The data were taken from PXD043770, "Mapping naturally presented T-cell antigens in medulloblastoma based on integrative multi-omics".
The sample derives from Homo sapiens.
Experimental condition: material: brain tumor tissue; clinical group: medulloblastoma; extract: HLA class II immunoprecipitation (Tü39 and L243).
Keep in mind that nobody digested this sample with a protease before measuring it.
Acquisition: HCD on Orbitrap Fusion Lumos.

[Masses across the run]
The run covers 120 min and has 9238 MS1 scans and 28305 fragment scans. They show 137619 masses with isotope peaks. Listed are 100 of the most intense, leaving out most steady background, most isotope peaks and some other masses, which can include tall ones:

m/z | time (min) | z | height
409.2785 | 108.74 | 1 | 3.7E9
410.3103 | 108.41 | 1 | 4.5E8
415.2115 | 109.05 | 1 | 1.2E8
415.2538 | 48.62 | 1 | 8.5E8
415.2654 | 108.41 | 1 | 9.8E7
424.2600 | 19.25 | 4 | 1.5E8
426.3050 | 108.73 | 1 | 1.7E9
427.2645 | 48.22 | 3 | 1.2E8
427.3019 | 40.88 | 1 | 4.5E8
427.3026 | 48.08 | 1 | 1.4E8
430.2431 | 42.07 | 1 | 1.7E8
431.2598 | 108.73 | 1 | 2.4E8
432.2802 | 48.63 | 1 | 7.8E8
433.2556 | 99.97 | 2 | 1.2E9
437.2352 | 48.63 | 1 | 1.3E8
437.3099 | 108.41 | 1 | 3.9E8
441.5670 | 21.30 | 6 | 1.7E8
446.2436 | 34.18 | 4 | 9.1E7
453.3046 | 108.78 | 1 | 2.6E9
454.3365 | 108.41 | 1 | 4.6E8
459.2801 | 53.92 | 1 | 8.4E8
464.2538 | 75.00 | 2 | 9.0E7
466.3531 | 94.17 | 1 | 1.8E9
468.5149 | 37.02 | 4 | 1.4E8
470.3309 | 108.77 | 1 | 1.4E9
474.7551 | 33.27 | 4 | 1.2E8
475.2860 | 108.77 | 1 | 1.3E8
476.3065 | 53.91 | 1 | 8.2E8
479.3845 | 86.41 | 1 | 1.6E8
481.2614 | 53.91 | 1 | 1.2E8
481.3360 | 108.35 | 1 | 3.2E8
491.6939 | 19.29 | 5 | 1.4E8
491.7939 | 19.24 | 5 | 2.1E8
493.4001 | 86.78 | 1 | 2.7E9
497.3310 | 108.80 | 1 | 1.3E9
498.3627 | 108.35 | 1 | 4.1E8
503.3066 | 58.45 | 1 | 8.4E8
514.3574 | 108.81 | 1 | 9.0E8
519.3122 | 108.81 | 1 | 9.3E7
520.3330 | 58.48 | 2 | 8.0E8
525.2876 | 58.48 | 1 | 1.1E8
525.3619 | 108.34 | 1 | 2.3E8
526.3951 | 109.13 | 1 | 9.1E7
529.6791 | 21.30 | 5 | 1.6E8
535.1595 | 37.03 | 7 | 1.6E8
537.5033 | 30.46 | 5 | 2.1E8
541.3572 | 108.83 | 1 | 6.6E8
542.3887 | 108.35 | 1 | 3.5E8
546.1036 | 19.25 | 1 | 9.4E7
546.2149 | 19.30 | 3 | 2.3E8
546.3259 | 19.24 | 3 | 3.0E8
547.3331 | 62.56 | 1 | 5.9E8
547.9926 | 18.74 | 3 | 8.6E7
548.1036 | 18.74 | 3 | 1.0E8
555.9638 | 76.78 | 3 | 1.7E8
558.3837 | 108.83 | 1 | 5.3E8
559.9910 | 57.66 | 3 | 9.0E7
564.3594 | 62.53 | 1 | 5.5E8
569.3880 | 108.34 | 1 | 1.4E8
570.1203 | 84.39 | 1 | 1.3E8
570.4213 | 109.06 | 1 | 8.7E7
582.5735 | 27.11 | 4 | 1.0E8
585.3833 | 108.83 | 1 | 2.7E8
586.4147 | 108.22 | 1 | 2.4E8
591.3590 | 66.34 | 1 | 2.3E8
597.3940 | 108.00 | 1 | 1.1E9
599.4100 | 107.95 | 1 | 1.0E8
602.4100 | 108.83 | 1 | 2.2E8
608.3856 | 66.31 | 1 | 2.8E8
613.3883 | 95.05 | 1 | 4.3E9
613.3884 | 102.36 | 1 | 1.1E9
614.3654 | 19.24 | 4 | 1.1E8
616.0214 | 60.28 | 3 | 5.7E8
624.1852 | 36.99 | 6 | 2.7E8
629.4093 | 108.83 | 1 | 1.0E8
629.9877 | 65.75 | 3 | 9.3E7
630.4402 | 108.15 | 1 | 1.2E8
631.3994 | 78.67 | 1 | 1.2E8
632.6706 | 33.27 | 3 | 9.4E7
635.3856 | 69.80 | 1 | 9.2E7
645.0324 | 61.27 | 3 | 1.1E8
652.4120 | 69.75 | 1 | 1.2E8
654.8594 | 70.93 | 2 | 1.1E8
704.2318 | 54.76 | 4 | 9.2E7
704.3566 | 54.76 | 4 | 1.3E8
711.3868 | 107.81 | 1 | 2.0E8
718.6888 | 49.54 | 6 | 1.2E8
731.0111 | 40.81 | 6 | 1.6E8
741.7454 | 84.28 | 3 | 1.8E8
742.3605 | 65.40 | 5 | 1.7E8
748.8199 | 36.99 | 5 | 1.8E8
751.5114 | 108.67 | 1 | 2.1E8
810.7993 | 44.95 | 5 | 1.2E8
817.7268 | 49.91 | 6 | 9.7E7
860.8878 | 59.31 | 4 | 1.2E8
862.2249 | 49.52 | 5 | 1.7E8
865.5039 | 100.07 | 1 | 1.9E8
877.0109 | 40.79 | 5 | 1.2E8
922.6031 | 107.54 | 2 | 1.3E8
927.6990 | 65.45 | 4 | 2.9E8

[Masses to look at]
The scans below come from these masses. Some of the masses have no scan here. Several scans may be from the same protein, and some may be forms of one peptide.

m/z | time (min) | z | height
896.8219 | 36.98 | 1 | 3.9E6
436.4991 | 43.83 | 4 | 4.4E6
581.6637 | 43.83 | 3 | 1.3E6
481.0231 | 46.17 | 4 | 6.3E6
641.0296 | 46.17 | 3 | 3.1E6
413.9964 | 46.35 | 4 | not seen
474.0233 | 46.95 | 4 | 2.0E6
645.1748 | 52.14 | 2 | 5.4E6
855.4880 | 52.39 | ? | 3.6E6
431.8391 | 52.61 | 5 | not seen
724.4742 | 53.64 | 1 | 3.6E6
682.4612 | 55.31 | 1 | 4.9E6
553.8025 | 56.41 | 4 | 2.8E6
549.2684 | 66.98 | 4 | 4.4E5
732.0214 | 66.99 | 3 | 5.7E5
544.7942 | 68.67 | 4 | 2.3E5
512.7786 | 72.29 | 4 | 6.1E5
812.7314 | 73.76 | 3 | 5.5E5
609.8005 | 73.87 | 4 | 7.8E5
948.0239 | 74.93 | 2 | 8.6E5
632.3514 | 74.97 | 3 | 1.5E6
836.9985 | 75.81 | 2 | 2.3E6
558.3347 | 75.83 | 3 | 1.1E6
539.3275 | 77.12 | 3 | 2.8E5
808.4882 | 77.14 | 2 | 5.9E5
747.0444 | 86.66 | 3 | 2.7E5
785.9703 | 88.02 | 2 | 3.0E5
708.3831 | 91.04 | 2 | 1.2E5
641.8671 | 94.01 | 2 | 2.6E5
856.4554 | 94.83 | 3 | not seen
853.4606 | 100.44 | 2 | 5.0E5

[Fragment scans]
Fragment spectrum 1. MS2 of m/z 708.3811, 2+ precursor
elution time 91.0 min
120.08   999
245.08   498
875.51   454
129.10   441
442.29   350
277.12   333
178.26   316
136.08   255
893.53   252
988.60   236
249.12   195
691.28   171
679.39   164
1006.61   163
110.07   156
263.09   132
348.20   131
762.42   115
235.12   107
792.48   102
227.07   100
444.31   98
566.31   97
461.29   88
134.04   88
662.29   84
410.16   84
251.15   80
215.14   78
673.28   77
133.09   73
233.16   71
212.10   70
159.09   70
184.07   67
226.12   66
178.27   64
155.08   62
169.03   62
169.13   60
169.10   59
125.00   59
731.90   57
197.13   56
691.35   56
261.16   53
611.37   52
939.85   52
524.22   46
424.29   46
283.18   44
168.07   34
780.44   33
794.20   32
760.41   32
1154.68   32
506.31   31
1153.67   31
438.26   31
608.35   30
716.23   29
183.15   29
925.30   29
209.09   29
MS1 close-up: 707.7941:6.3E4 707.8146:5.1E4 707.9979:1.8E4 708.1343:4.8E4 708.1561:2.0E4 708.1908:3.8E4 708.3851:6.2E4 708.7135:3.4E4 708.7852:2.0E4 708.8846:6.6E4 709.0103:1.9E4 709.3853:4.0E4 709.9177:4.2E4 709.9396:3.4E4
Explained peaks: 134.04 y1 +D; 263.09 y2 +E; 410.16 y3 +F; 348.20 b3 +IPH; 461.29 b4 +I; 608.35 b5 +F; 679.39 b6 +A; 792.48 b7 +L; 893.53 b8 +T; 1006.61 b9 +L; 1153.67 b10 +F; 245.08 y2-H2O; 875.51 b8-H2O; 438.26 b8-H2O²⁺; 988.60 b9-H2O; 183.15 a2; 197.13 internal LT-H2O; 215.14 internal LT; 233.16 internal IF-CO; 235.12 internal PH; 249.12 internal FE-CO; 251.15 internal HI; 261.16 internal IF; 277.12 internal FE; 566.31 internal PHIFA; 110.07 Imm-H; 120.08 Imm-F; 1154.68 b10 isotope
ID: IPHIFALTLFED - 99%
Source protein: Prolow-density lipoprotein receptor-related protein 1 (LRP1, Q07954)

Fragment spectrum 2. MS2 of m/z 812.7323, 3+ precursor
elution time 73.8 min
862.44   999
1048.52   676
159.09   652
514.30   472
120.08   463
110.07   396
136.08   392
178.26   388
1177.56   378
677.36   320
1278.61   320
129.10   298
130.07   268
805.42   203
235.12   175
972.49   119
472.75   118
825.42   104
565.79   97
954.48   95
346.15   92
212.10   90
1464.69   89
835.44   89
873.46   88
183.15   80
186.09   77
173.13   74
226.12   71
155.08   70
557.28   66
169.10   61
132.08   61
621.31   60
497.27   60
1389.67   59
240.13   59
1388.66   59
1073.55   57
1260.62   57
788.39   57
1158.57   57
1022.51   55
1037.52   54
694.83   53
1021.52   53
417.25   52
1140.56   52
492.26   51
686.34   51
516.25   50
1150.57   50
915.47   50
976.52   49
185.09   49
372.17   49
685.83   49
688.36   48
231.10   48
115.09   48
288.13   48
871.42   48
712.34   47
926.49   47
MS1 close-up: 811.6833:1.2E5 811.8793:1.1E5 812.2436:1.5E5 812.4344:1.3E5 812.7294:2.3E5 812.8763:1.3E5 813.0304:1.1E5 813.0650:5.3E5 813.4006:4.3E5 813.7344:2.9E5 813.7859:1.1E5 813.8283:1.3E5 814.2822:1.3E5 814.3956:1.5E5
Explained peaks: 417.25 y3 +RIE; 514.30 y4 +P; 677.36 y5 +Y; 805.42 y6 +Q; 862.44 y7 +G; 1048.52 y8 +W; 1177.56 y9 +E; 1278.61 y10 +T; 1464.69 y11 +W; 235.12 b2 +HP; 492.26 b4 +EK; 712.34 b6 +GY; 825.42 b7 +L; 972.49 b8 +F; 1158.57 b9 +W; 1388.66 b11 +TE; 694.83 b11²⁺; 497.27 y4-NH3; 788.39 y6-NH3; 516.25 y8-NH3²⁺; 346.15 b3-H2O; 954.48 b8-H2O; 1140.56 b9-H2O; 621.31 b10-H2O²⁺; 685.83 b11-H2O²⁺; 871.42 b14-H2O²⁺; 186.09 internal GQ; 231.10 internal TE; 288.13 internal WT; 372.17 internal WGQ; 688.36 internal PEKGYL; 110.07 Imm-H; 120.08 Imm-F; 136.08 Imm-Y; 159.09 Imm-W; 686.34 b11-H2O²⁺ isotope; 1389.67 b11 isotope
ID: HPEKGYLFWTEWGQYPRIE - 99%
Source protein: Prolow-density lipoprotein receptor-related protein 1 (LRP1, Q07954)

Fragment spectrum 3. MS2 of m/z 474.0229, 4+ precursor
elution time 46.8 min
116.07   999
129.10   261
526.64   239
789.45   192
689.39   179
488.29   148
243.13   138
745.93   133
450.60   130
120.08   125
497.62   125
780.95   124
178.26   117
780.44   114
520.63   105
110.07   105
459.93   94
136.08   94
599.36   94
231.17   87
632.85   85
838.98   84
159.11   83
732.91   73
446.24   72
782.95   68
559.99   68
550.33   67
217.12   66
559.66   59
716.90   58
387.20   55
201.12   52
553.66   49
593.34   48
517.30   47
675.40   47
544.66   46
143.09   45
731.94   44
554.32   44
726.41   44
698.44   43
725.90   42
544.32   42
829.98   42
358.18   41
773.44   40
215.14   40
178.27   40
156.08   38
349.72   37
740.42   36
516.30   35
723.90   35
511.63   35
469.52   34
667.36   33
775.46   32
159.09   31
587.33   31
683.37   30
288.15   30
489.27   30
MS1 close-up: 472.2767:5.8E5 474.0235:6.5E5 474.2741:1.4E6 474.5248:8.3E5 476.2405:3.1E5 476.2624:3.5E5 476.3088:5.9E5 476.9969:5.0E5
Explained peaks: 116.07 y1 +P; 217.12 y2 +T; 516.30 y5 +ISV; 358.18 b3 +SNR; 599.36 b5 +IK; 698.44 b6 +V; 349.72 b6²⁺; 632.85 b10²⁺; 689.39 b11²⁺ +L; 459.93 b11³⁺; 745.93 b12²⁺ +I; 497.62 b12³⁺; 789.45 b13²⁺ +S; 526.64 b13³⁺; 838.98 b14²⁺ +V; 559.66 b14³⁺; 593.34 b15³⁺ +T; 780.44 b13-H2O²⁺; 829.98 b14-H2O²⁺; 469.52 precursor-H2O⁴⁺; 201.12 internal IS; 288.15 internal SVT; 110.07 Imm-H; 159.09 Imm-W; 559.99 b14³⁺ isotope; 780.95 b13-H2O²⁺ isotope
ID: SNRIKVWKDHLISVTP - 99%
Source protein: Inter-alpha-trypsin inhibitor heavy chain H5 (ITIH5, Q86UX2)

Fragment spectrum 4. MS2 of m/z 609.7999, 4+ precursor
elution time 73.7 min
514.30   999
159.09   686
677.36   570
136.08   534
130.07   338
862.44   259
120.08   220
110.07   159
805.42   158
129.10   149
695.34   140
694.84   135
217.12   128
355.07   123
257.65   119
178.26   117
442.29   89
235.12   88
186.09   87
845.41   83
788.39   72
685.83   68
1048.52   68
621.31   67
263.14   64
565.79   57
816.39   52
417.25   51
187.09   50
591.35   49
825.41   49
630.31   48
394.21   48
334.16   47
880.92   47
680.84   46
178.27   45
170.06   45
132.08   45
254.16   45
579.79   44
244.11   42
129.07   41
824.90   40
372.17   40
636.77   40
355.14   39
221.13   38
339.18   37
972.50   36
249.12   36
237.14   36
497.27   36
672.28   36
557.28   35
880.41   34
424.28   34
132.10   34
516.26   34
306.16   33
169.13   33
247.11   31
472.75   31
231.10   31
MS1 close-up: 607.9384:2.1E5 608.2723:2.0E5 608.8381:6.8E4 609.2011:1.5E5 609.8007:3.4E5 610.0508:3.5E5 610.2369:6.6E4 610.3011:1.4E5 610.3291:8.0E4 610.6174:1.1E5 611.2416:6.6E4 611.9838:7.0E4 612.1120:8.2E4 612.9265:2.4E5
Same neutral mass as scan 2, in a different charge state and at about the same time. Recurring here: scan 2's b8, b11²⁺, y3, y4, y5, y6, y7 and y8.
Explained peaks: 417.25 y3 +RIE; 514.30 y4 +P; 257.65 y4²⁺; 677.36 y5 +Y; 339.18 y5²⁺; 805.42 y6 +Q; 862.44 y7 +G; 1048.52 y8 +W; 235.12 b2 +HP; 972.50 b8; 579.79 b9²⁺ +W; 630.31 b10²⁺ +T; 694.84 b11²⁺ +E; 816.39 b13²⁺ +WG; 880.41 b14²⁺ +Q; 497.27 y4-NH3; 788.39 y6-NH3; 394.21 y6-H2O²⁺; 845.41 y7-NH3; 516.26 y8-NH3²⁺; 621.31 b10-H2O²⁺; 685.83 b11-H2O²⁺; 186.09 internal GQ; 231.10 internal TE; 244.11 internal WG; 254.16 internal PR; 306.16 internal FW-CO; 334.16 internal FW; 372.17 internal WGQ; 110.07 Imm-H; 120.08 Imm-F; 136.08 Imm-Y; 159.09 Imm-W; 695.34 b11²⁺ isotope; 880.92 b14²⁺ isotope
ID: HPEKGYLFWTEWGQYPRIE - 99%
Source protein: Prolow-density lipoprotein receptor-related protein 1 (LRP1, Q07954)

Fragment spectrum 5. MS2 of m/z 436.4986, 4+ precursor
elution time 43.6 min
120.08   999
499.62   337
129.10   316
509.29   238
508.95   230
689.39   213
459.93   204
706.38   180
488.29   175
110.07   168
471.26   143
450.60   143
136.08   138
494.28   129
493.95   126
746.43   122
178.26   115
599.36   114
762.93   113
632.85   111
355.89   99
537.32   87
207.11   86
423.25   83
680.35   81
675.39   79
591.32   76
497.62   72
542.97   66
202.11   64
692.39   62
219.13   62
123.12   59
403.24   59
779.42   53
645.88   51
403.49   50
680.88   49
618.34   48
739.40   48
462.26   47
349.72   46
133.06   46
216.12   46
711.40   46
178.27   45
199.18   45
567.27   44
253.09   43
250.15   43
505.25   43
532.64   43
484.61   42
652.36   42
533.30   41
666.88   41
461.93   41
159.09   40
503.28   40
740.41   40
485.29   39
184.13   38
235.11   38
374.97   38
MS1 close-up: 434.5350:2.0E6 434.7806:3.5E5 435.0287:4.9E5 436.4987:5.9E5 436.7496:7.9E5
Explained peaks: 219.13 y2 +IS; 532.64 y13³⁺; 235.11 b2 +FS; 505.25 b4 +NR; 618.34 b5 +I; 746.43 b6 +K; 423.25 b7²⁺ +V; 706.38 b11²⁺; 471.26 b11³⁺; 762.93 b12²⁺ +L; 508.95 b12³⁺; 207.11 a2; 494.28 internal KDHL; 567.27 internal WKDH; 110.07 Imm-H; 120.08 Imm-F; 159.09 Imm-W; 509.29 b12³⁺ isotope
ID: FSNRIKVWKDHLIS - 99%
Source protein: Inter-alpha-trypsin inhibitor heavy chain H5 (ITIH5, Q86UX2)

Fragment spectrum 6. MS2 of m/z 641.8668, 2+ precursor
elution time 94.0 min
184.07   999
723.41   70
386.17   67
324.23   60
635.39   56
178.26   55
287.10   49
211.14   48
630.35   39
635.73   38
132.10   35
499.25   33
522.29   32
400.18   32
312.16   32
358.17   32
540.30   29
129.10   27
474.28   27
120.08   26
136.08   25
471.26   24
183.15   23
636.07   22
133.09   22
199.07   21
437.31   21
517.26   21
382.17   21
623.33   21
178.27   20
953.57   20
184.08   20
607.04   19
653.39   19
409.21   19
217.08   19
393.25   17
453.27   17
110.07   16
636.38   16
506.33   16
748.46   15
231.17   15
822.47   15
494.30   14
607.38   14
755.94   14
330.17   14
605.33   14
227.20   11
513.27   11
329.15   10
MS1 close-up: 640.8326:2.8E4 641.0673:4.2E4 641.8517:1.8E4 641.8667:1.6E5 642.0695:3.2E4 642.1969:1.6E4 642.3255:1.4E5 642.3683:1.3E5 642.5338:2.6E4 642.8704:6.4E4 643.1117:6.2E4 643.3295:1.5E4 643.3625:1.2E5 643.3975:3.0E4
Explained peaks: 132.10 y1 +L; 231.17 y2 +V; 517.26 y6; 630.35 y7 +L; 953.57 y10 +PLI; 217.08 b2 +ES; 330.17 b3 +I; 540.30 b5 +PL; 653.39 b6 +I; 499.25 y6-H2O; 199.07 b2-H2O; 312.16 b3-H2O; 409.21 b4-H2O; 522.29 b5-H2O; 748.46 b7-H2O
ID: ESIPLILGGGDVL - 99%
Source protein: ATP-dependent RNA helicase DDX1 (DDX1, Q92499)

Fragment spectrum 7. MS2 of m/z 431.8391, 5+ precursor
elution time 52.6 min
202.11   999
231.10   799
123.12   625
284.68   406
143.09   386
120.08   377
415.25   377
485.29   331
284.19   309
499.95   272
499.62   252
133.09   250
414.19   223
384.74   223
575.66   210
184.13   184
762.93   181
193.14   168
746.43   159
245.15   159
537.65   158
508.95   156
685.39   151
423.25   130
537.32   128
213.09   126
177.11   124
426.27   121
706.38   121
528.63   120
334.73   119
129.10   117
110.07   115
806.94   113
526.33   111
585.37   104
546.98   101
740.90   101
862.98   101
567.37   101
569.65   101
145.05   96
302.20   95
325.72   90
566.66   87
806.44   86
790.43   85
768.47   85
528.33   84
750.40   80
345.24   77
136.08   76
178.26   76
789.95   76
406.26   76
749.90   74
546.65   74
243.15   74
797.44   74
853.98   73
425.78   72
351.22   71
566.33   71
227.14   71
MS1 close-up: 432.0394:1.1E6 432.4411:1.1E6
Compared with scan 5, the neutral mass is about 412.19 Da heavier. Recurring here: that scan's b6, b7²⁺, b11²⁺, b12²⁺ and b12³⁺.
Explained peaks: 231.10 y2 +PD; 746.43 b6; 423.25 b7²⁺ +V; 706.38 b11²⁺; 762.93 b12²⁺ +L; 508.95 b12³⁺; 546.65 b13³⁺ +I; 862.98 b14²⁺ +S; 575.66 b14³⁺; 213.09 y2-H2O; 853.98 b14-H2O²⁺; 110.07 Imm-H; 120.08 Imm-F; 546.98 b13³⁺ isotope
ID: FSNRIKVWKDHLISVTPD - 90%
Source protein: Inter-alpha-trypsin inhibitor heavy chain H5 (ITIH5, Q86UX2)

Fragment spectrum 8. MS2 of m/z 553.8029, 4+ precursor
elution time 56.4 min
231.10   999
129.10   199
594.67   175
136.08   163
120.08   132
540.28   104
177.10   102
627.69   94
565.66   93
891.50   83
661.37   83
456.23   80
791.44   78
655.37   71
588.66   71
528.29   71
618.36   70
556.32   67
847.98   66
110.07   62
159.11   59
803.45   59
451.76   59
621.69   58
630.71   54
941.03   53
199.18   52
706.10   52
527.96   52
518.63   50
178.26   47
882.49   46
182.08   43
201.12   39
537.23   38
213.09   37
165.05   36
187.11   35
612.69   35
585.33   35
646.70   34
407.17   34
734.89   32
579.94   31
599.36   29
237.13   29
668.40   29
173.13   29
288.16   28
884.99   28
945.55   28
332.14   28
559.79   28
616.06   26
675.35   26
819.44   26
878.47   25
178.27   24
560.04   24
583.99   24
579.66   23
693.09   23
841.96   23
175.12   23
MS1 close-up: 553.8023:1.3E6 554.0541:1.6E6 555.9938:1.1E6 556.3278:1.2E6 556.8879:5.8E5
Against scan 7, the neutral mass is about 57.02 Da heavier. The peaks in common include scan 7's y2. Shifted by that mass, divided by the ion's charge: scan 7's b6 to 803.45 (b7 here), b7²⁺ to 451.76 (b8²⁺ here), b11²⁺ to 734.89 (b12²⁺ here), b12²⁺ to 791.44 (b13²⁺ here), b12³⁺ to 527.96 (b13³⁺ here).
Explained peaks: 231.10 y2 +PD; 332.14 y3 +T; 675.35 b6; 803.45 b7 +K; 451.76 b8²⁺ +V; 734.89 b12²⁺; 791.44 b13²⁺ +L; 527.96 b13³⁺; 847.98 b14²⁺ +I; 565.66 b14³⁺; 891.50 b15²⁺ +S; 594.67 b15³⁺; 941.03 b16²⁺ +V; 627.69 b16³⁺; 661.37 b17³⁺ +T; 213.09 y2-H2O; 882.49 b15-H2O²⁺; 177.10 a2; 159.11 internal SV-CO; 173.13 internal IS-CO; 187.11 internal SV; 201.12 internal IS; 288.16 internal SVT; 110.07 Imm-H; 120.08 Imm-F; 528.29 b13³⁺ isotope
ID: GFSNRIKVWKDHLISVTPD - 99%
Source protein: Inter-alpha-trypsin inhibitor heavy chain H5 (ITIH5, Q86UX2)

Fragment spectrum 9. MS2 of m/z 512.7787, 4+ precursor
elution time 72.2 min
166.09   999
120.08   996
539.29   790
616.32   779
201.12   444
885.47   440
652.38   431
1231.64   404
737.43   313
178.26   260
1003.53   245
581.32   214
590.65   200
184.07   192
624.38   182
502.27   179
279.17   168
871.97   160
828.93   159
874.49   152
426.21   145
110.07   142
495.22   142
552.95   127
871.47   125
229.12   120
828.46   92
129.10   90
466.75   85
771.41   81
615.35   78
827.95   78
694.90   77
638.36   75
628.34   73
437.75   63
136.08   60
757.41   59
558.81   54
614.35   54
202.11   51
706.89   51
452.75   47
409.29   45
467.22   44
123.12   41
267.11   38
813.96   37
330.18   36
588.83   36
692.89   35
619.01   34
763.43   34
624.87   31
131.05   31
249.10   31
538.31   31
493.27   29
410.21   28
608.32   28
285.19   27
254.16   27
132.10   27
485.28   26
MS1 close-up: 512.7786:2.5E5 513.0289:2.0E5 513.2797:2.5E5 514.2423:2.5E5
Explained peaks: 166.09 y1 +F; 279.17 y2 +L; 615.35 y11²⁺; 229.12 b2 +DI; 495.22 b4 +EH; 410.21 b7²⁺ +PRA; 466.75 b8²⁺ +I; 1003.53 b9 +A; 502.27 b9²⁺; 558.81 b10²⁺ +L; 1231.64 b11 +D; 616.32 b11²⁺; 828.93 b15²⁺; 552.95 b15³⁺; 885.47 b16²⁺ +I; 590.65 b16³⁺; 628.34 b17³⁺ +L; 493.27 b9-H2O²⁺; 201.12 a2; 249.10 internal EH-H2O; 254.16 internal PR; 267.11 internal EH; 426.21 internal PRDG; 539.29 internal PRDGI; 652.38 internal PRDGIL; 110.07 Imm-H; 120.08 Imm-F
ID: DIEHPRAIALDPRDGILF - 99%
Source protein: Prolow-density lipoprotein receptor-related protein 1 (LRP1, Q07954)

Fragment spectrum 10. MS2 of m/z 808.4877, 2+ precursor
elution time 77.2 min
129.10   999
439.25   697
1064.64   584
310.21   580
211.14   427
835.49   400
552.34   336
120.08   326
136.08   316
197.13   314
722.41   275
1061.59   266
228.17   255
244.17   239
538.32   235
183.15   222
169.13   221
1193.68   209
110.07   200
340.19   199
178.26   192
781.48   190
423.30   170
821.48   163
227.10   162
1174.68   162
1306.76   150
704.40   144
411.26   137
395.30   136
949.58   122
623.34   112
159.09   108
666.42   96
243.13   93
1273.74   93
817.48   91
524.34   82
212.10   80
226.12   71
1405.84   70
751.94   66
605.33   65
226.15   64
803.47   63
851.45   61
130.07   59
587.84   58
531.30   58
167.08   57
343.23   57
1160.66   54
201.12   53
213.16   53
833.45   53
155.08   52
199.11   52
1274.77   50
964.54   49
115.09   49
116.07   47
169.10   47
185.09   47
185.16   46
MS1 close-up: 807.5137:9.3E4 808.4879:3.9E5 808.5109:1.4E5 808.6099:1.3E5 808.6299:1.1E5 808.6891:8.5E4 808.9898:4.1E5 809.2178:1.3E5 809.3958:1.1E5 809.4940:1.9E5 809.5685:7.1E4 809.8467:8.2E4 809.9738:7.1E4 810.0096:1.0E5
Explained peaks: 116.07 y1 +P; 244.17 y2 +K; 343.23 y3 +V; 781.48 y7; 1064.64 y10 +PSV; 1193.68 y11 +E; 1306.76 y12 +I; 1405.84 y13 +V; 751.94 y14²⁺ +P; 211.14 b2 +IP; 310.21 b3 +V; 423.30 b4 +I; 552.34 b5 +E; 835.49 b8 +PSV; 1061.59 b10 +PE; 1174.68 b11 +L; 1273.74 b12 +V; 226.15 y2-H2O; 666.42 y6-H2O; 949.58 y9-H2O; 817.48 b8-H2O; 183.15 a2; 395.30 a4; 524.34 a5; 167.08 internal PS-H2O; 169.13 internal PV-CO; 185.09 internal PS; 185.16 internal VI-CO; 197.13 internal PV; 199.11 internal EP-CO; 213.16 internal VI; 227.10 internal EP; 228.17 internal VK; 243.13 internal IE; 340.19 internal IEP; 439.25 internal PVIE; 538.32 internal PELVV; 623.34 internal PVIEPS
ID: IPVIEPSVPELVVKP - 99%
Source protein: Macrophage colony-stimulating factor 1 receptor (CSF1R, P07333)

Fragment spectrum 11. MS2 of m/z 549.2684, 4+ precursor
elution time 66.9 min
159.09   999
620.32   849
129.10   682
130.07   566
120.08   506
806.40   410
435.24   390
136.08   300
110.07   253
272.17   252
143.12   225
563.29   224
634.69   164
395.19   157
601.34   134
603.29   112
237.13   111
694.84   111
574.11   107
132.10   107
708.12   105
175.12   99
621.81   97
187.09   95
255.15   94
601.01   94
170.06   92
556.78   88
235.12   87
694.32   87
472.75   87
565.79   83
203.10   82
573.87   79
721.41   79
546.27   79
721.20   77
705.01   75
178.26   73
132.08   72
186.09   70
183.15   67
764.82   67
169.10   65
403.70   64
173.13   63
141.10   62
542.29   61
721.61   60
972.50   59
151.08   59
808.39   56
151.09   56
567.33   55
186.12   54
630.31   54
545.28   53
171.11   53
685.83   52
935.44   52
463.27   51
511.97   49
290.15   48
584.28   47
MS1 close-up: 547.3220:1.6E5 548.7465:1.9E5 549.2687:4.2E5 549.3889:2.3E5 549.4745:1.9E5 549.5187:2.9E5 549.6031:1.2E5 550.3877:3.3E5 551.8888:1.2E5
Relative to scan 4, this peptide measures about 242.13 Da lighter. The peaks in common include that scan's b2, b8, b10²⁺ and b11²⁺. Moved by the same mass: that scan's y3 to 175.12 (y1 here), y4 to 272.17 (y2 here), y5 to 435.24 (y3 here), y6 to 563.29 (y4 here), y7 to 620.32 (y5 here).
Explained peaks: 175.12 y1 +R; 272.17 y2 +P; 435.24 y3 +Y; 563.29 y4 +Q; 620.32 y5 +G; 806.40 y6 +W; 403.70 y6²⁺; 935.44 y7 +E; 235.12 b2 +HP; 972.50 b8; 630.31 b10²⁺ +WT; 694.84 b11²⁺ +E; 255.15 y2-NH3; 545.28 y4-H2O; 546.27 y4-NH3; 603.29 y5-NH3; 395.19 y6-NH3²⁺; 621.81 b10-NH3²⁺; 685.83 b11-H2O²⁺; 186.09 internal GQ; 186.12 internal KG; 110.07 Imm-H; 120.08 Imm-F; 136.08 Imm-Y; 159.09 Imm-W
ID: HPEKGYLFWTEWGQYPR - 99%
Source protein: Prolow-density lipoprotein receptor-related protein 1 (LRP1, Q07954)

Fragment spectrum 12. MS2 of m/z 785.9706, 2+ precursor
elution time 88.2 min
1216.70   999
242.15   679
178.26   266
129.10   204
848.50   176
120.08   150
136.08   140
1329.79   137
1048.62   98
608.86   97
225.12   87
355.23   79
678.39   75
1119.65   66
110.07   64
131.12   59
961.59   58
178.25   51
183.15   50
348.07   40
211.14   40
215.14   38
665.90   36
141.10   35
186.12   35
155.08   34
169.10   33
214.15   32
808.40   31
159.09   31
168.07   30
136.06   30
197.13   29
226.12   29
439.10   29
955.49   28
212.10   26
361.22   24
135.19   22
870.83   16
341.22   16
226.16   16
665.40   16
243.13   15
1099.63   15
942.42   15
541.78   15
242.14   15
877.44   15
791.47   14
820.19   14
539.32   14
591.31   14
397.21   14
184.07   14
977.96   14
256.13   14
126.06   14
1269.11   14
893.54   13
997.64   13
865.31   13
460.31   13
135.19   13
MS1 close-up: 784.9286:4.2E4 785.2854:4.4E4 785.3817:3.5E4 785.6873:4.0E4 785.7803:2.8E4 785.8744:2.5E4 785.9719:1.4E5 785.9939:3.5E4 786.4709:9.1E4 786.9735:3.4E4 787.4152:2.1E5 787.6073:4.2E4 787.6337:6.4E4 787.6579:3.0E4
Explained peaks: 361.22 y3 +SRV; 678.39 y6 +GFI; 791.47 y7 +L; 848.50 y8 +G; 961.59 y9 +L; 1048.62 y10 +S; 1119.65 y11 +A; 1216.70 y12 +P; 608.86 y12²⁺; 1329.79 y13 +I; 665.40 y13²⁺; 242.15 b2 +IQ; 355.23 b3 +I; 893.54 b9; 225.12 b2-NH3; 214.15 a2; 141.10 internal PA-CO; 169.10 internal PA; 183.15 internal IP-CO; 211.14 internal IP; 256.13 internal PAS; 341.22 internal LGLG; 539.32 internal PASLGL; 120.08 Imm-F
ID: IQIPASLGLGFISRV - 99%
Source protein: Unconventional myosin-Va (MYO5A, Q9Y4I1)

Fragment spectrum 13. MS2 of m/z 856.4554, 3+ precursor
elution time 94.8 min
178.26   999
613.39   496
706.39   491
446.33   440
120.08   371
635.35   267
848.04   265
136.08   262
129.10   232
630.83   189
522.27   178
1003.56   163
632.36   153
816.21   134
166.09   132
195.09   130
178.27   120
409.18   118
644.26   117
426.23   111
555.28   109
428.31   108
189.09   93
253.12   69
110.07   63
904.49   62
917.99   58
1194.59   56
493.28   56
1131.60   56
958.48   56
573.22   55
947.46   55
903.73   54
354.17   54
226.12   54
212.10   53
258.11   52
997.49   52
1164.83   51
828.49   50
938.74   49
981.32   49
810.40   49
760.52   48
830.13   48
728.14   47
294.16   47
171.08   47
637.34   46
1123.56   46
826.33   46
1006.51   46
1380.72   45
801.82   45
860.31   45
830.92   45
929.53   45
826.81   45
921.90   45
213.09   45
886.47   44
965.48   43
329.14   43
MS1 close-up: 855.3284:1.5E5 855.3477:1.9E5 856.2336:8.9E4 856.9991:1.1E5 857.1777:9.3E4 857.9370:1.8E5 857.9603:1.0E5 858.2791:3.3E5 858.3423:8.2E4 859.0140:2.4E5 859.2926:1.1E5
Explained peaks: 166.09 y1 +F; 253.12 y2 +S; 354.17 y3 +T; 810.40 y7; 1123.56 y10 +ALE; 1194.59 y11 +A; 195.09 b2 +GH; 294.16 b3 +V; 409.18 b4 +D; 522.27 b5 +I; 635.35 b6 +L; 706.39 b7 +A; 904.49 b9 +PT; 1003.56 b10 +V; 630.83 b12²⁺ +QE; 958.48 y18-NH3²⁺; 886.47 b9-H2O; 493.28 b10-H2O²⁺; 329.14 internal EAQ; 426.23 internal PTVQ; 555.28 internal PTVQE; 110.07 Imm-H; 120.08 Imm-F
ID: GHVDILAPTVQELAALEKEAQTSF - 90%
Source protein: ATP-dependent RNA helicase DDX1 (DDX1, Q92499)

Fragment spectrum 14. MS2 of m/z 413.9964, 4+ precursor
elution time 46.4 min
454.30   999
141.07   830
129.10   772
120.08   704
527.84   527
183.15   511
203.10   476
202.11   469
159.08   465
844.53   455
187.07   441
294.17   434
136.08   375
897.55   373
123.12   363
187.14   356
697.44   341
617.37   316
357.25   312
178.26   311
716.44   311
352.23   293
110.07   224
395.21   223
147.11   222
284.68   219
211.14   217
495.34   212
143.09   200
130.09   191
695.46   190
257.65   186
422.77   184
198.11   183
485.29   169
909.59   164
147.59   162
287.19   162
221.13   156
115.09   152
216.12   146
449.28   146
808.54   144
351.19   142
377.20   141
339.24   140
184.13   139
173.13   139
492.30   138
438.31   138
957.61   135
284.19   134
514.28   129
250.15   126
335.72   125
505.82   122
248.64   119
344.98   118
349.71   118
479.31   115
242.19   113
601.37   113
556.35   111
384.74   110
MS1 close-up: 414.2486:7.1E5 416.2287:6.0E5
Explained peaks: 203.10 y2 +PS; 697.44 y6; 897.55 y8 +SL; 449.28 y8²⁺; 505.82 y9²⁺ +L; 556.35 y10²⁺ +T; 294.17 b2 +RH; 147.59 b2²⁺; 395.21 b3 +T; 198.11 b3²⁺; 377.20 b3-H2O; 339.24 internal LKP; 495.34 internal PRLK; 110.07 Imm-H; 120.08 Imm-F
ID: RHTFTLSLPRLKPS - 99%
Source protein: Macrophage colony-stimulating factor 1 receptor (CSF1R, P07333)

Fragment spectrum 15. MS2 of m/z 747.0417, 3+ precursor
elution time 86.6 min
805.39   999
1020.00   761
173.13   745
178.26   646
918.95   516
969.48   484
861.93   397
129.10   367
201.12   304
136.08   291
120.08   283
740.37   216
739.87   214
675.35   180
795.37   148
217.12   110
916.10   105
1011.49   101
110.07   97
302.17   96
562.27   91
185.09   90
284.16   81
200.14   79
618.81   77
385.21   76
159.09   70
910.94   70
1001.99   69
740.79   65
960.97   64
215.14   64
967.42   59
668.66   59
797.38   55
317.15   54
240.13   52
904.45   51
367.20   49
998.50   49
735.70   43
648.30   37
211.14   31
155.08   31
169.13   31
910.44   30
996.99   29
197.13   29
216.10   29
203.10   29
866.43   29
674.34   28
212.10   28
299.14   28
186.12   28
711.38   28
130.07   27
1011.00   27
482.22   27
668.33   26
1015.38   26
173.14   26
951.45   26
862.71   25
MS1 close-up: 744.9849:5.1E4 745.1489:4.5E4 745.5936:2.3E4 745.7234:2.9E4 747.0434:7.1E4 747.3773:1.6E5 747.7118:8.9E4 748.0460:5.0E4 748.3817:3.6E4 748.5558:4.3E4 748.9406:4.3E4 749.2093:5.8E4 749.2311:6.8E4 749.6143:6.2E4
Explained peaks: 648.30 y6; 795.37 y7 +F; 967.42 y9 +GD; 562.27 y10²⁺ +R; 618.81 y11²⁺ +L; 675.35 y12²⁺ +I; 739.87 y13²⁺ +E; 805.39 y14²⁺ +M; 861.93 y15²⁺ +I; 969.48 y17²⁺ +TN; 1020.00 y18²⁺ +T; 201.12 b2 +SL; 302.17 b3 +T; 918.95 b17²⁺; 960.97 y17-NH3²⁺; 1011.00 y18-H2O²⁺; 1011.49 y18-NH3²⁺; 284.16 b3-H2O; 385.21 b4-H2O; 910.44 b17-NH3²⁺; 173.13 a2; 185.09 internal TT-H2O; 197.13 internal LT-H2O; 203.10 internal TT; 215.14 internal LT; 216.10 internal TN; 299.14 internal TTN-H2O; 317.15 internal TTN; 120.08 Imm-F; 740.37 y13²⁺ isotope
ID: SLTTNIMEILRGDFSSANNR - 99%
Source protein: Fibrinogen alpha chain (FGA, P02671)

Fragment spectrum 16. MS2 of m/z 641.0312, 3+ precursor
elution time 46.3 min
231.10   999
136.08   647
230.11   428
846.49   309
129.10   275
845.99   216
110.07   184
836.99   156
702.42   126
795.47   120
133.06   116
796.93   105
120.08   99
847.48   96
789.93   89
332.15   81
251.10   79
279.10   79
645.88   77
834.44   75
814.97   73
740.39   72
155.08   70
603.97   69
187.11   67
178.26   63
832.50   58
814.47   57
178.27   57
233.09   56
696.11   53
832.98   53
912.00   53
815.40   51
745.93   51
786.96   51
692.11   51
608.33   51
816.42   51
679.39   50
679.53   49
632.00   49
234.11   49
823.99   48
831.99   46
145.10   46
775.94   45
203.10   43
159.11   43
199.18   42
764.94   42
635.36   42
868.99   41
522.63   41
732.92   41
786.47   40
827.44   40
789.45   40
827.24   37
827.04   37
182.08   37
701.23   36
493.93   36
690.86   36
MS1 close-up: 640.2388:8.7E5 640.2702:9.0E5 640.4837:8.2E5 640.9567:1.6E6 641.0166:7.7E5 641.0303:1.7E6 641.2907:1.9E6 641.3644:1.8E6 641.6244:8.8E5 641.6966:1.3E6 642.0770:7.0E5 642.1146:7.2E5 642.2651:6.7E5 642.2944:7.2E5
Relative to scan 7, this peptide measures about 234.09 Da lighter. Recurring here: scan 7's y2. Shifted by that mass, divided by the ion's charge: scan 7's b12²⁺ to 645.88 (b10²⁺ here), b14²⁺ to 745.93 (b12²⁺ here).
Explained peaks: 231.10 y2 +PD; 332.15 y3 +T; 645.88 b10²⁺; 702.42 b11²⁺ +I; 745.93 b12²⁺ +S; 795.47 b13²⁺ +V; 845.99 b14²⁺ +T; 786.47 b13-H2O²⁺; 836.99 b14-H2O²⁺; 635.36 precursor-NH3³⁺; 110.07 Imm-H; 846.49 b14²⁺ isotope
ID: NRIKVWKDHLISVTPD - 90%
Source protein: Inter-alpha-trypsin inhibitor heavy chain H5 (ITIH5, Q86UX2)

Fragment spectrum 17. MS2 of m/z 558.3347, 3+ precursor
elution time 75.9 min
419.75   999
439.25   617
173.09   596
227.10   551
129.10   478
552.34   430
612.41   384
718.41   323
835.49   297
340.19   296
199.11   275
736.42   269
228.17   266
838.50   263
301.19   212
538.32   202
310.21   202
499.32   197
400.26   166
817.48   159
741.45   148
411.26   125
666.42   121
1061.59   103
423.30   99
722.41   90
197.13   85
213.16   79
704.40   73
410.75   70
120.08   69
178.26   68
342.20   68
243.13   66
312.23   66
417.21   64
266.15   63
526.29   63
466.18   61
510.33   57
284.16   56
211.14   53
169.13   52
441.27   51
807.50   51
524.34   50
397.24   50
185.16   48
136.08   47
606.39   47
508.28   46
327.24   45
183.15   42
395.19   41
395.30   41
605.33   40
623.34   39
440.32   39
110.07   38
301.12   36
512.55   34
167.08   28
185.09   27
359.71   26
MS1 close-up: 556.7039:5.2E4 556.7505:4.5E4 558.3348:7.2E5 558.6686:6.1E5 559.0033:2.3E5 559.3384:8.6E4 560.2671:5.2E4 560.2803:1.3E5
Compared with scan 10, this peptide measures about 57.02 Da heavier. Shared peaks include scan 10's b2, b3, b4, b5, b8 and b10. Moved by the same mass: that scan's y1 to 173.09 (y2 here), y2 to 301.19 (y3 here), y3 to 400.26 (y4 here), y7 to 838.50 (y8 here).
Explained peaks: 173.09 y2 +PG; 301.19 y3 +K; 400.26 y4 +V; 499.32 y5 +V; 612.41 y6 +L; 741.45 y7 +E; 838.50 y8 +P; 419.75 y8²⁺; 211.14 b2 +IP; 310.21 b3 +V; 423.30 b4 +I; 552.34 b5 +E; 736.42 b7 +PS; 835.49 b8 +V; 1061.59 b10 +PE; 284.16 y3-NH3; 410.75 y8-H2O²⁺; 718.41 b7-H2O; 817.48 b8-H2O; 183.15 a2; 395.30 a4; 524.34 a5; 807.50 a8; 167.08 internal PS-H2O; 169.13 internal PV-CO; 185.09 internal PS; 185.16 internal VI-CO; 197.13 internal PV; 199.11 internal EP-CO; 213.16 internal VI; 227.10 internal EP; 228.17 internal VK; 243.13 internal IE; 312.23 internal LVV; 327.24 internal VVK; 340.19 internal IEP; 342.20 internal VIE; 439.25 internal PVIE; 440.32 internal LVVK; 441.27 internal ELVV; 538.32 internal PELVV; 623.34 internal PVIEPS; 666.42 internal PELVVK
ID: IPVIEPSVPELVVKPG - 99%
Source protein: Macrophage colony-stimulating factor 1 receptor (CSF1R, P07333)

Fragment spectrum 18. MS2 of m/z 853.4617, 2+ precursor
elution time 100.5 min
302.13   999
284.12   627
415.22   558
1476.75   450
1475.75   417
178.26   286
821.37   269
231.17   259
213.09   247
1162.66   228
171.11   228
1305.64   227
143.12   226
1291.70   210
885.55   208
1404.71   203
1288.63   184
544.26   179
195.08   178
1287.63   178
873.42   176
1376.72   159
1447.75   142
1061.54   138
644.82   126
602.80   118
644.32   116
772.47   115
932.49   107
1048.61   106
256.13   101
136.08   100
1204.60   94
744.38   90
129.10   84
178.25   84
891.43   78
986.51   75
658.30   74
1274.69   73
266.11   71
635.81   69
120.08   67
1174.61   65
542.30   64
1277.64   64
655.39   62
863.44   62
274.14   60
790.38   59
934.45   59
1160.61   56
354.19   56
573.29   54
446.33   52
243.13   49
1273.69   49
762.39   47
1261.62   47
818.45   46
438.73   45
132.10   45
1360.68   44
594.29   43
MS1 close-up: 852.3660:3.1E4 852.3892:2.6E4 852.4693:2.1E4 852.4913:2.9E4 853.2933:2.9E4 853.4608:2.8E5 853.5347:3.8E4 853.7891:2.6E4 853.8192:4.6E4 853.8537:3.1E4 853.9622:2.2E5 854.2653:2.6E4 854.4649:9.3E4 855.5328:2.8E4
Explained peaks: 132.10 y1 +I; 231.17 y2 +V; 772.47 y7; 885.55 y8 +I; 1048.61 y9 +Y; 1162.66 y10 +N; 1291.70 y11 +E; 302.13 b3 +[+42.0106]-TSA; 415.22 b4 +L; 544.26 b5 +E; 658.30 b6 +N; 821.37 b7 +Y; 934.45 b8 +I; 1204.60 b10 +NR; 602.80 b10²⁺; 1305.64 b11 +T; 1404.71 b12 +V; 1475.75 b13 +A; 1273.69 y11-H2O; 213.09 b2-H2O; 284.12 b3-H2O; 594.29 b10-NH3²⁺; 1287.63 b11-H2O; 644.32 b11-H2O²⁺; 274.14 a3; 1277.64 a11; 1376.72 a12; 1447.75 a13; 143.12 internal VA-CO; 171.11 internal VA; 243.13 internal LE; 136.08 Imm-Y; 644.82 b11-H2O²⁺ isotope; 1274.69 y11-H2O isotope; 1288.63 b11-H2O isotope; 1476.75 b13 isotope
ID: [+42.0106]-TSALENYINRTVAVI - 99%
Source protein: U6 snRNA-associated Sm-like protein LSm8 (LSM8, O95777)

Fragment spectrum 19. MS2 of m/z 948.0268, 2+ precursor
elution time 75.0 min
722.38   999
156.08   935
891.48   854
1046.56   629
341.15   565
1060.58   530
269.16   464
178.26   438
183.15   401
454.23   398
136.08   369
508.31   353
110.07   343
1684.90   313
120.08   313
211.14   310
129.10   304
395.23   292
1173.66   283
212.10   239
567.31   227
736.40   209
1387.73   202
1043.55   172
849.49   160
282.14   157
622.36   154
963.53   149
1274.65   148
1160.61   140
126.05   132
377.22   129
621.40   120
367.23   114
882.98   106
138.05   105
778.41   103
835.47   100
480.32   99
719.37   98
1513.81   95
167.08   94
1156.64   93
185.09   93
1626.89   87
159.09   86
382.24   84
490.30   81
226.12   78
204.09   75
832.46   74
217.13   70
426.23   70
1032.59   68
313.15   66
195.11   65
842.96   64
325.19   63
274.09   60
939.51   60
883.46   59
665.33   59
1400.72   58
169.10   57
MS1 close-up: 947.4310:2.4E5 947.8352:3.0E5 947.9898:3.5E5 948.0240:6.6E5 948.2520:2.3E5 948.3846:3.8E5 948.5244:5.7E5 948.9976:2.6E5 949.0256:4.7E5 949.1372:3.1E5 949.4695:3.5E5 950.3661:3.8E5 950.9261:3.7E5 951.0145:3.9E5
Explained peaks: 156.08 y1 +H; 269.16 y2 +I; 382.24 y3 +I; 722.38 y6 +PNE; 835.47 y7 +I; 1046.56 y9 +PN; 1160.61 y10 +N; 1274.65 y11 +N; 1387.73 y12 +L; 1684.90 y15 +PSI; 842.96 y15²⁺; 891.48 y16²⁺ +P; 211.14 b2 +IP; 395.23 b4 +PS; 508.31 b5 +I; 621.40 b6 +L; 849.49 b8 +NN; 1060.58 b10 +PN; 1173.66 b11 +I; 1513.81 b14 +PNE; 1626.89 b15 +I; 377.22 b4-H2O; 490.30 b5-H2O; 832.46 b8-NH3; 1043.55 b10-NH3; 1156.64 b11-NH3; 183.15 a2; 367.23 a4; 480.32 a5; 1032.59 a10; 939.51 precursor-NH3²⁺; 167.08 internal PS-H2O; 185.09 internal PS; 195.11 internal PP; 212.10 internal NP; 282.14 internal PPS; 325.19 internal PNI; 341.15 internal PNE; 454.23 internal IPNE; 567.31 internal PNEII; 622.36 internal PPSILN; 665.33 internal PNIPNE; 110.07 Imm-H
ID: IPPSILNNPNIPNEIIH - 99%
Source protein: Heterogeneous nuclear ribonucleoprotein M (HNRNPM, P52272)

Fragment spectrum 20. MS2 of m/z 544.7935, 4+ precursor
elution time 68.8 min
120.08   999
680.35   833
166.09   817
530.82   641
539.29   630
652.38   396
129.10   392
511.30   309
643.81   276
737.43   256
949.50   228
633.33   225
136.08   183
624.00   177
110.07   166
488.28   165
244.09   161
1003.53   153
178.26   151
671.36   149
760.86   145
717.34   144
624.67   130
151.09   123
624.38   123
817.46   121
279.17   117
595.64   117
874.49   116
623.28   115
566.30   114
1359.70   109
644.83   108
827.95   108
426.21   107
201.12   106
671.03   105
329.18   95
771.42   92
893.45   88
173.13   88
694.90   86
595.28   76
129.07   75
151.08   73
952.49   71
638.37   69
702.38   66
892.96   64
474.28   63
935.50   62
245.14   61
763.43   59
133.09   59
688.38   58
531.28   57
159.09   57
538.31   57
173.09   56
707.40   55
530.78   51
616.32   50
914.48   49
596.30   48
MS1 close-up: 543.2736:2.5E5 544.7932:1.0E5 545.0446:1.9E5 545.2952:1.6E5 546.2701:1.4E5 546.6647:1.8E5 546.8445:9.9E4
Compared with scan 9, this peptide measures about 128.06 Da heavier. Shared peaks include scan 9's y1 and y2. Shifted by that mass, divided by the ion's charge: that scan's b4 to 623.28 (b6 here), b8²⁺ to 530.78 (b10²⁺ here), b9²⁺ to 566.30 (b11²⁺ here), b11 to 1359.70 (b13 here), b11²⁺ to 680.35 (b13²⁺ here).
Explained peaks: 166.09 y1 +F; 279.17 y2 +L; 817.46 y7; 702.38 y19³⁺; 129.07 b2 +AG; 244.09 b3 +D; 623.28 b6 +IEH; 530.78 b10²⁺; 566.30 b11²⁺ +A; 1359.70 b13 +LD; 680.35 b13²⁺; 892.96 b17²⁺; 595.64 b17³⁺; 949.50 b18²⁺ +I; 633.33 b18³⁺; 671.03 b19³⁺ +L; 914.48 y8-H2O; 426.21 internal PRDG; 539.29 internal PRDGI; 652.38 internal PRDGIL; 110.07 Imm-H; 120.08 Imm-F; 531.28 b10²⁺ isotope; 671.36 b19³⁺ isotope; 893.45 b17²⁺ isotope
ID: AGDIEHPRAIALDPRDGILF - 99%
Source protein: Prolow-density lipoprotein receptor-related protein 1 (LRP1, Q07954)

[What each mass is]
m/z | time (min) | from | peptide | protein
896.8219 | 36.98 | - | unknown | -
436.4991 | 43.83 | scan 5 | FSNRIKVWKDHLIS | ITIH5
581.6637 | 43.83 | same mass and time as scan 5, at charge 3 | FSNRIKVWKDHLIS | ITIH5
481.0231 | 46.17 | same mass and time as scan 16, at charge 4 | NRIKVWKDHLISVTPD | ITIH5
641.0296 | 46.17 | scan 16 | NRIKVWKDHLISVTPD | ITIH5
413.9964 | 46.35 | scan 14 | RHTFTLSLPRLKPS | CSF1R
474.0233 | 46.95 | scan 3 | SNRIKVWKDHLISVTP | ITIH5
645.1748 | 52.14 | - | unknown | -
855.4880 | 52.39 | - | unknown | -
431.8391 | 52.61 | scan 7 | FSNRIKVWKDHLISVTPD | ITIH5
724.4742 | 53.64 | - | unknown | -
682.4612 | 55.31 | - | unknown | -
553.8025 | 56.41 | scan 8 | GFSNRIKVWKDHLISVTPD | ITIH5
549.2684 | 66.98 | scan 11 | HPEKGYLFWTEWGQYPR | LRP1
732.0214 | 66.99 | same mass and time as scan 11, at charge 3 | HPEKGYLFWTEWGQYPR | LRP1
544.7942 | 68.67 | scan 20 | AGDIEHPRAIALDPRDGILF | LRP1
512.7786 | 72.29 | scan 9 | DIEHPRAIALDPRDGILF | LRP1
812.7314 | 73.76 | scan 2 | HPEKGYLFWTEWGQYPRIE | LRP1
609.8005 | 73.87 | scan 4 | HPEKGYLFWTEWGQYPRIE | LRP1
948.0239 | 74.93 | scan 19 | IPPSILNNPNIPNEIIH | HNRNPM
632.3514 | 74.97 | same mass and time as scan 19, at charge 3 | IPPSILNNPNIPNEIIH | HNRNPM
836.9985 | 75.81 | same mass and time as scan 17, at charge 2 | IPVIEPSVPELVVKPG | CSF1R
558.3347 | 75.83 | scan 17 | IPVIEPSVPELVVKPG | CSF1R
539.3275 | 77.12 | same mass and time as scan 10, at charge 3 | IPVIEPSVPELVVKP | CSF1R
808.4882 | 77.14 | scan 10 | IPVIEPSVPELVVKP | CSF1R
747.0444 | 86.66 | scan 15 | SLTTNIMEILRGDFSSANNR | FGA
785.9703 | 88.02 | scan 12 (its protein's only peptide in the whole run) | IQIPASLGLGFISRV | MYO5A (rests on one peptide)
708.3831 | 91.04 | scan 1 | IPHIFALTLFED | LRP1
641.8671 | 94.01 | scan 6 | ESIPLILGGGDVL | DDX1
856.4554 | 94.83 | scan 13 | GHVDILAPTVQELAALEKEAQTSF | DDX1
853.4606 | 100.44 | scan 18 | [+42.0106]-TSALENYINRTVAVI | LSM8

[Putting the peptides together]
- Scans 1, 2, 4, 9, 11 and 20: 5 peptides of Prolow-density lipoprotein receptor-related protein 1 (LRP1, Q07954). These scans cover residues 1383-1402, 2016-2034 and 3231-3242 of its 4544 residues.
- Scans 3, 5, 7, 8 and 16: 5 peptides of Inter-alpha-trypsin inhibitor heavy chain H5 (ITIH5, Q86UX2). These scans cover residues 335-353 of its 942 residues.
- Scans 6 and 13: 2 peptides of ATP-dependent RNA helicase DDX1 (DDX1, Q92499). These scans cover residues 31-43 and 703-726 of its 740 residues.
- Scans 10, 14 and 17: 3 peptides of Macrophage colony-stimulating factor 1 receptor (CSF1R, P07333). These scans cover residues 20-35 and 361-374 of its 972 residues.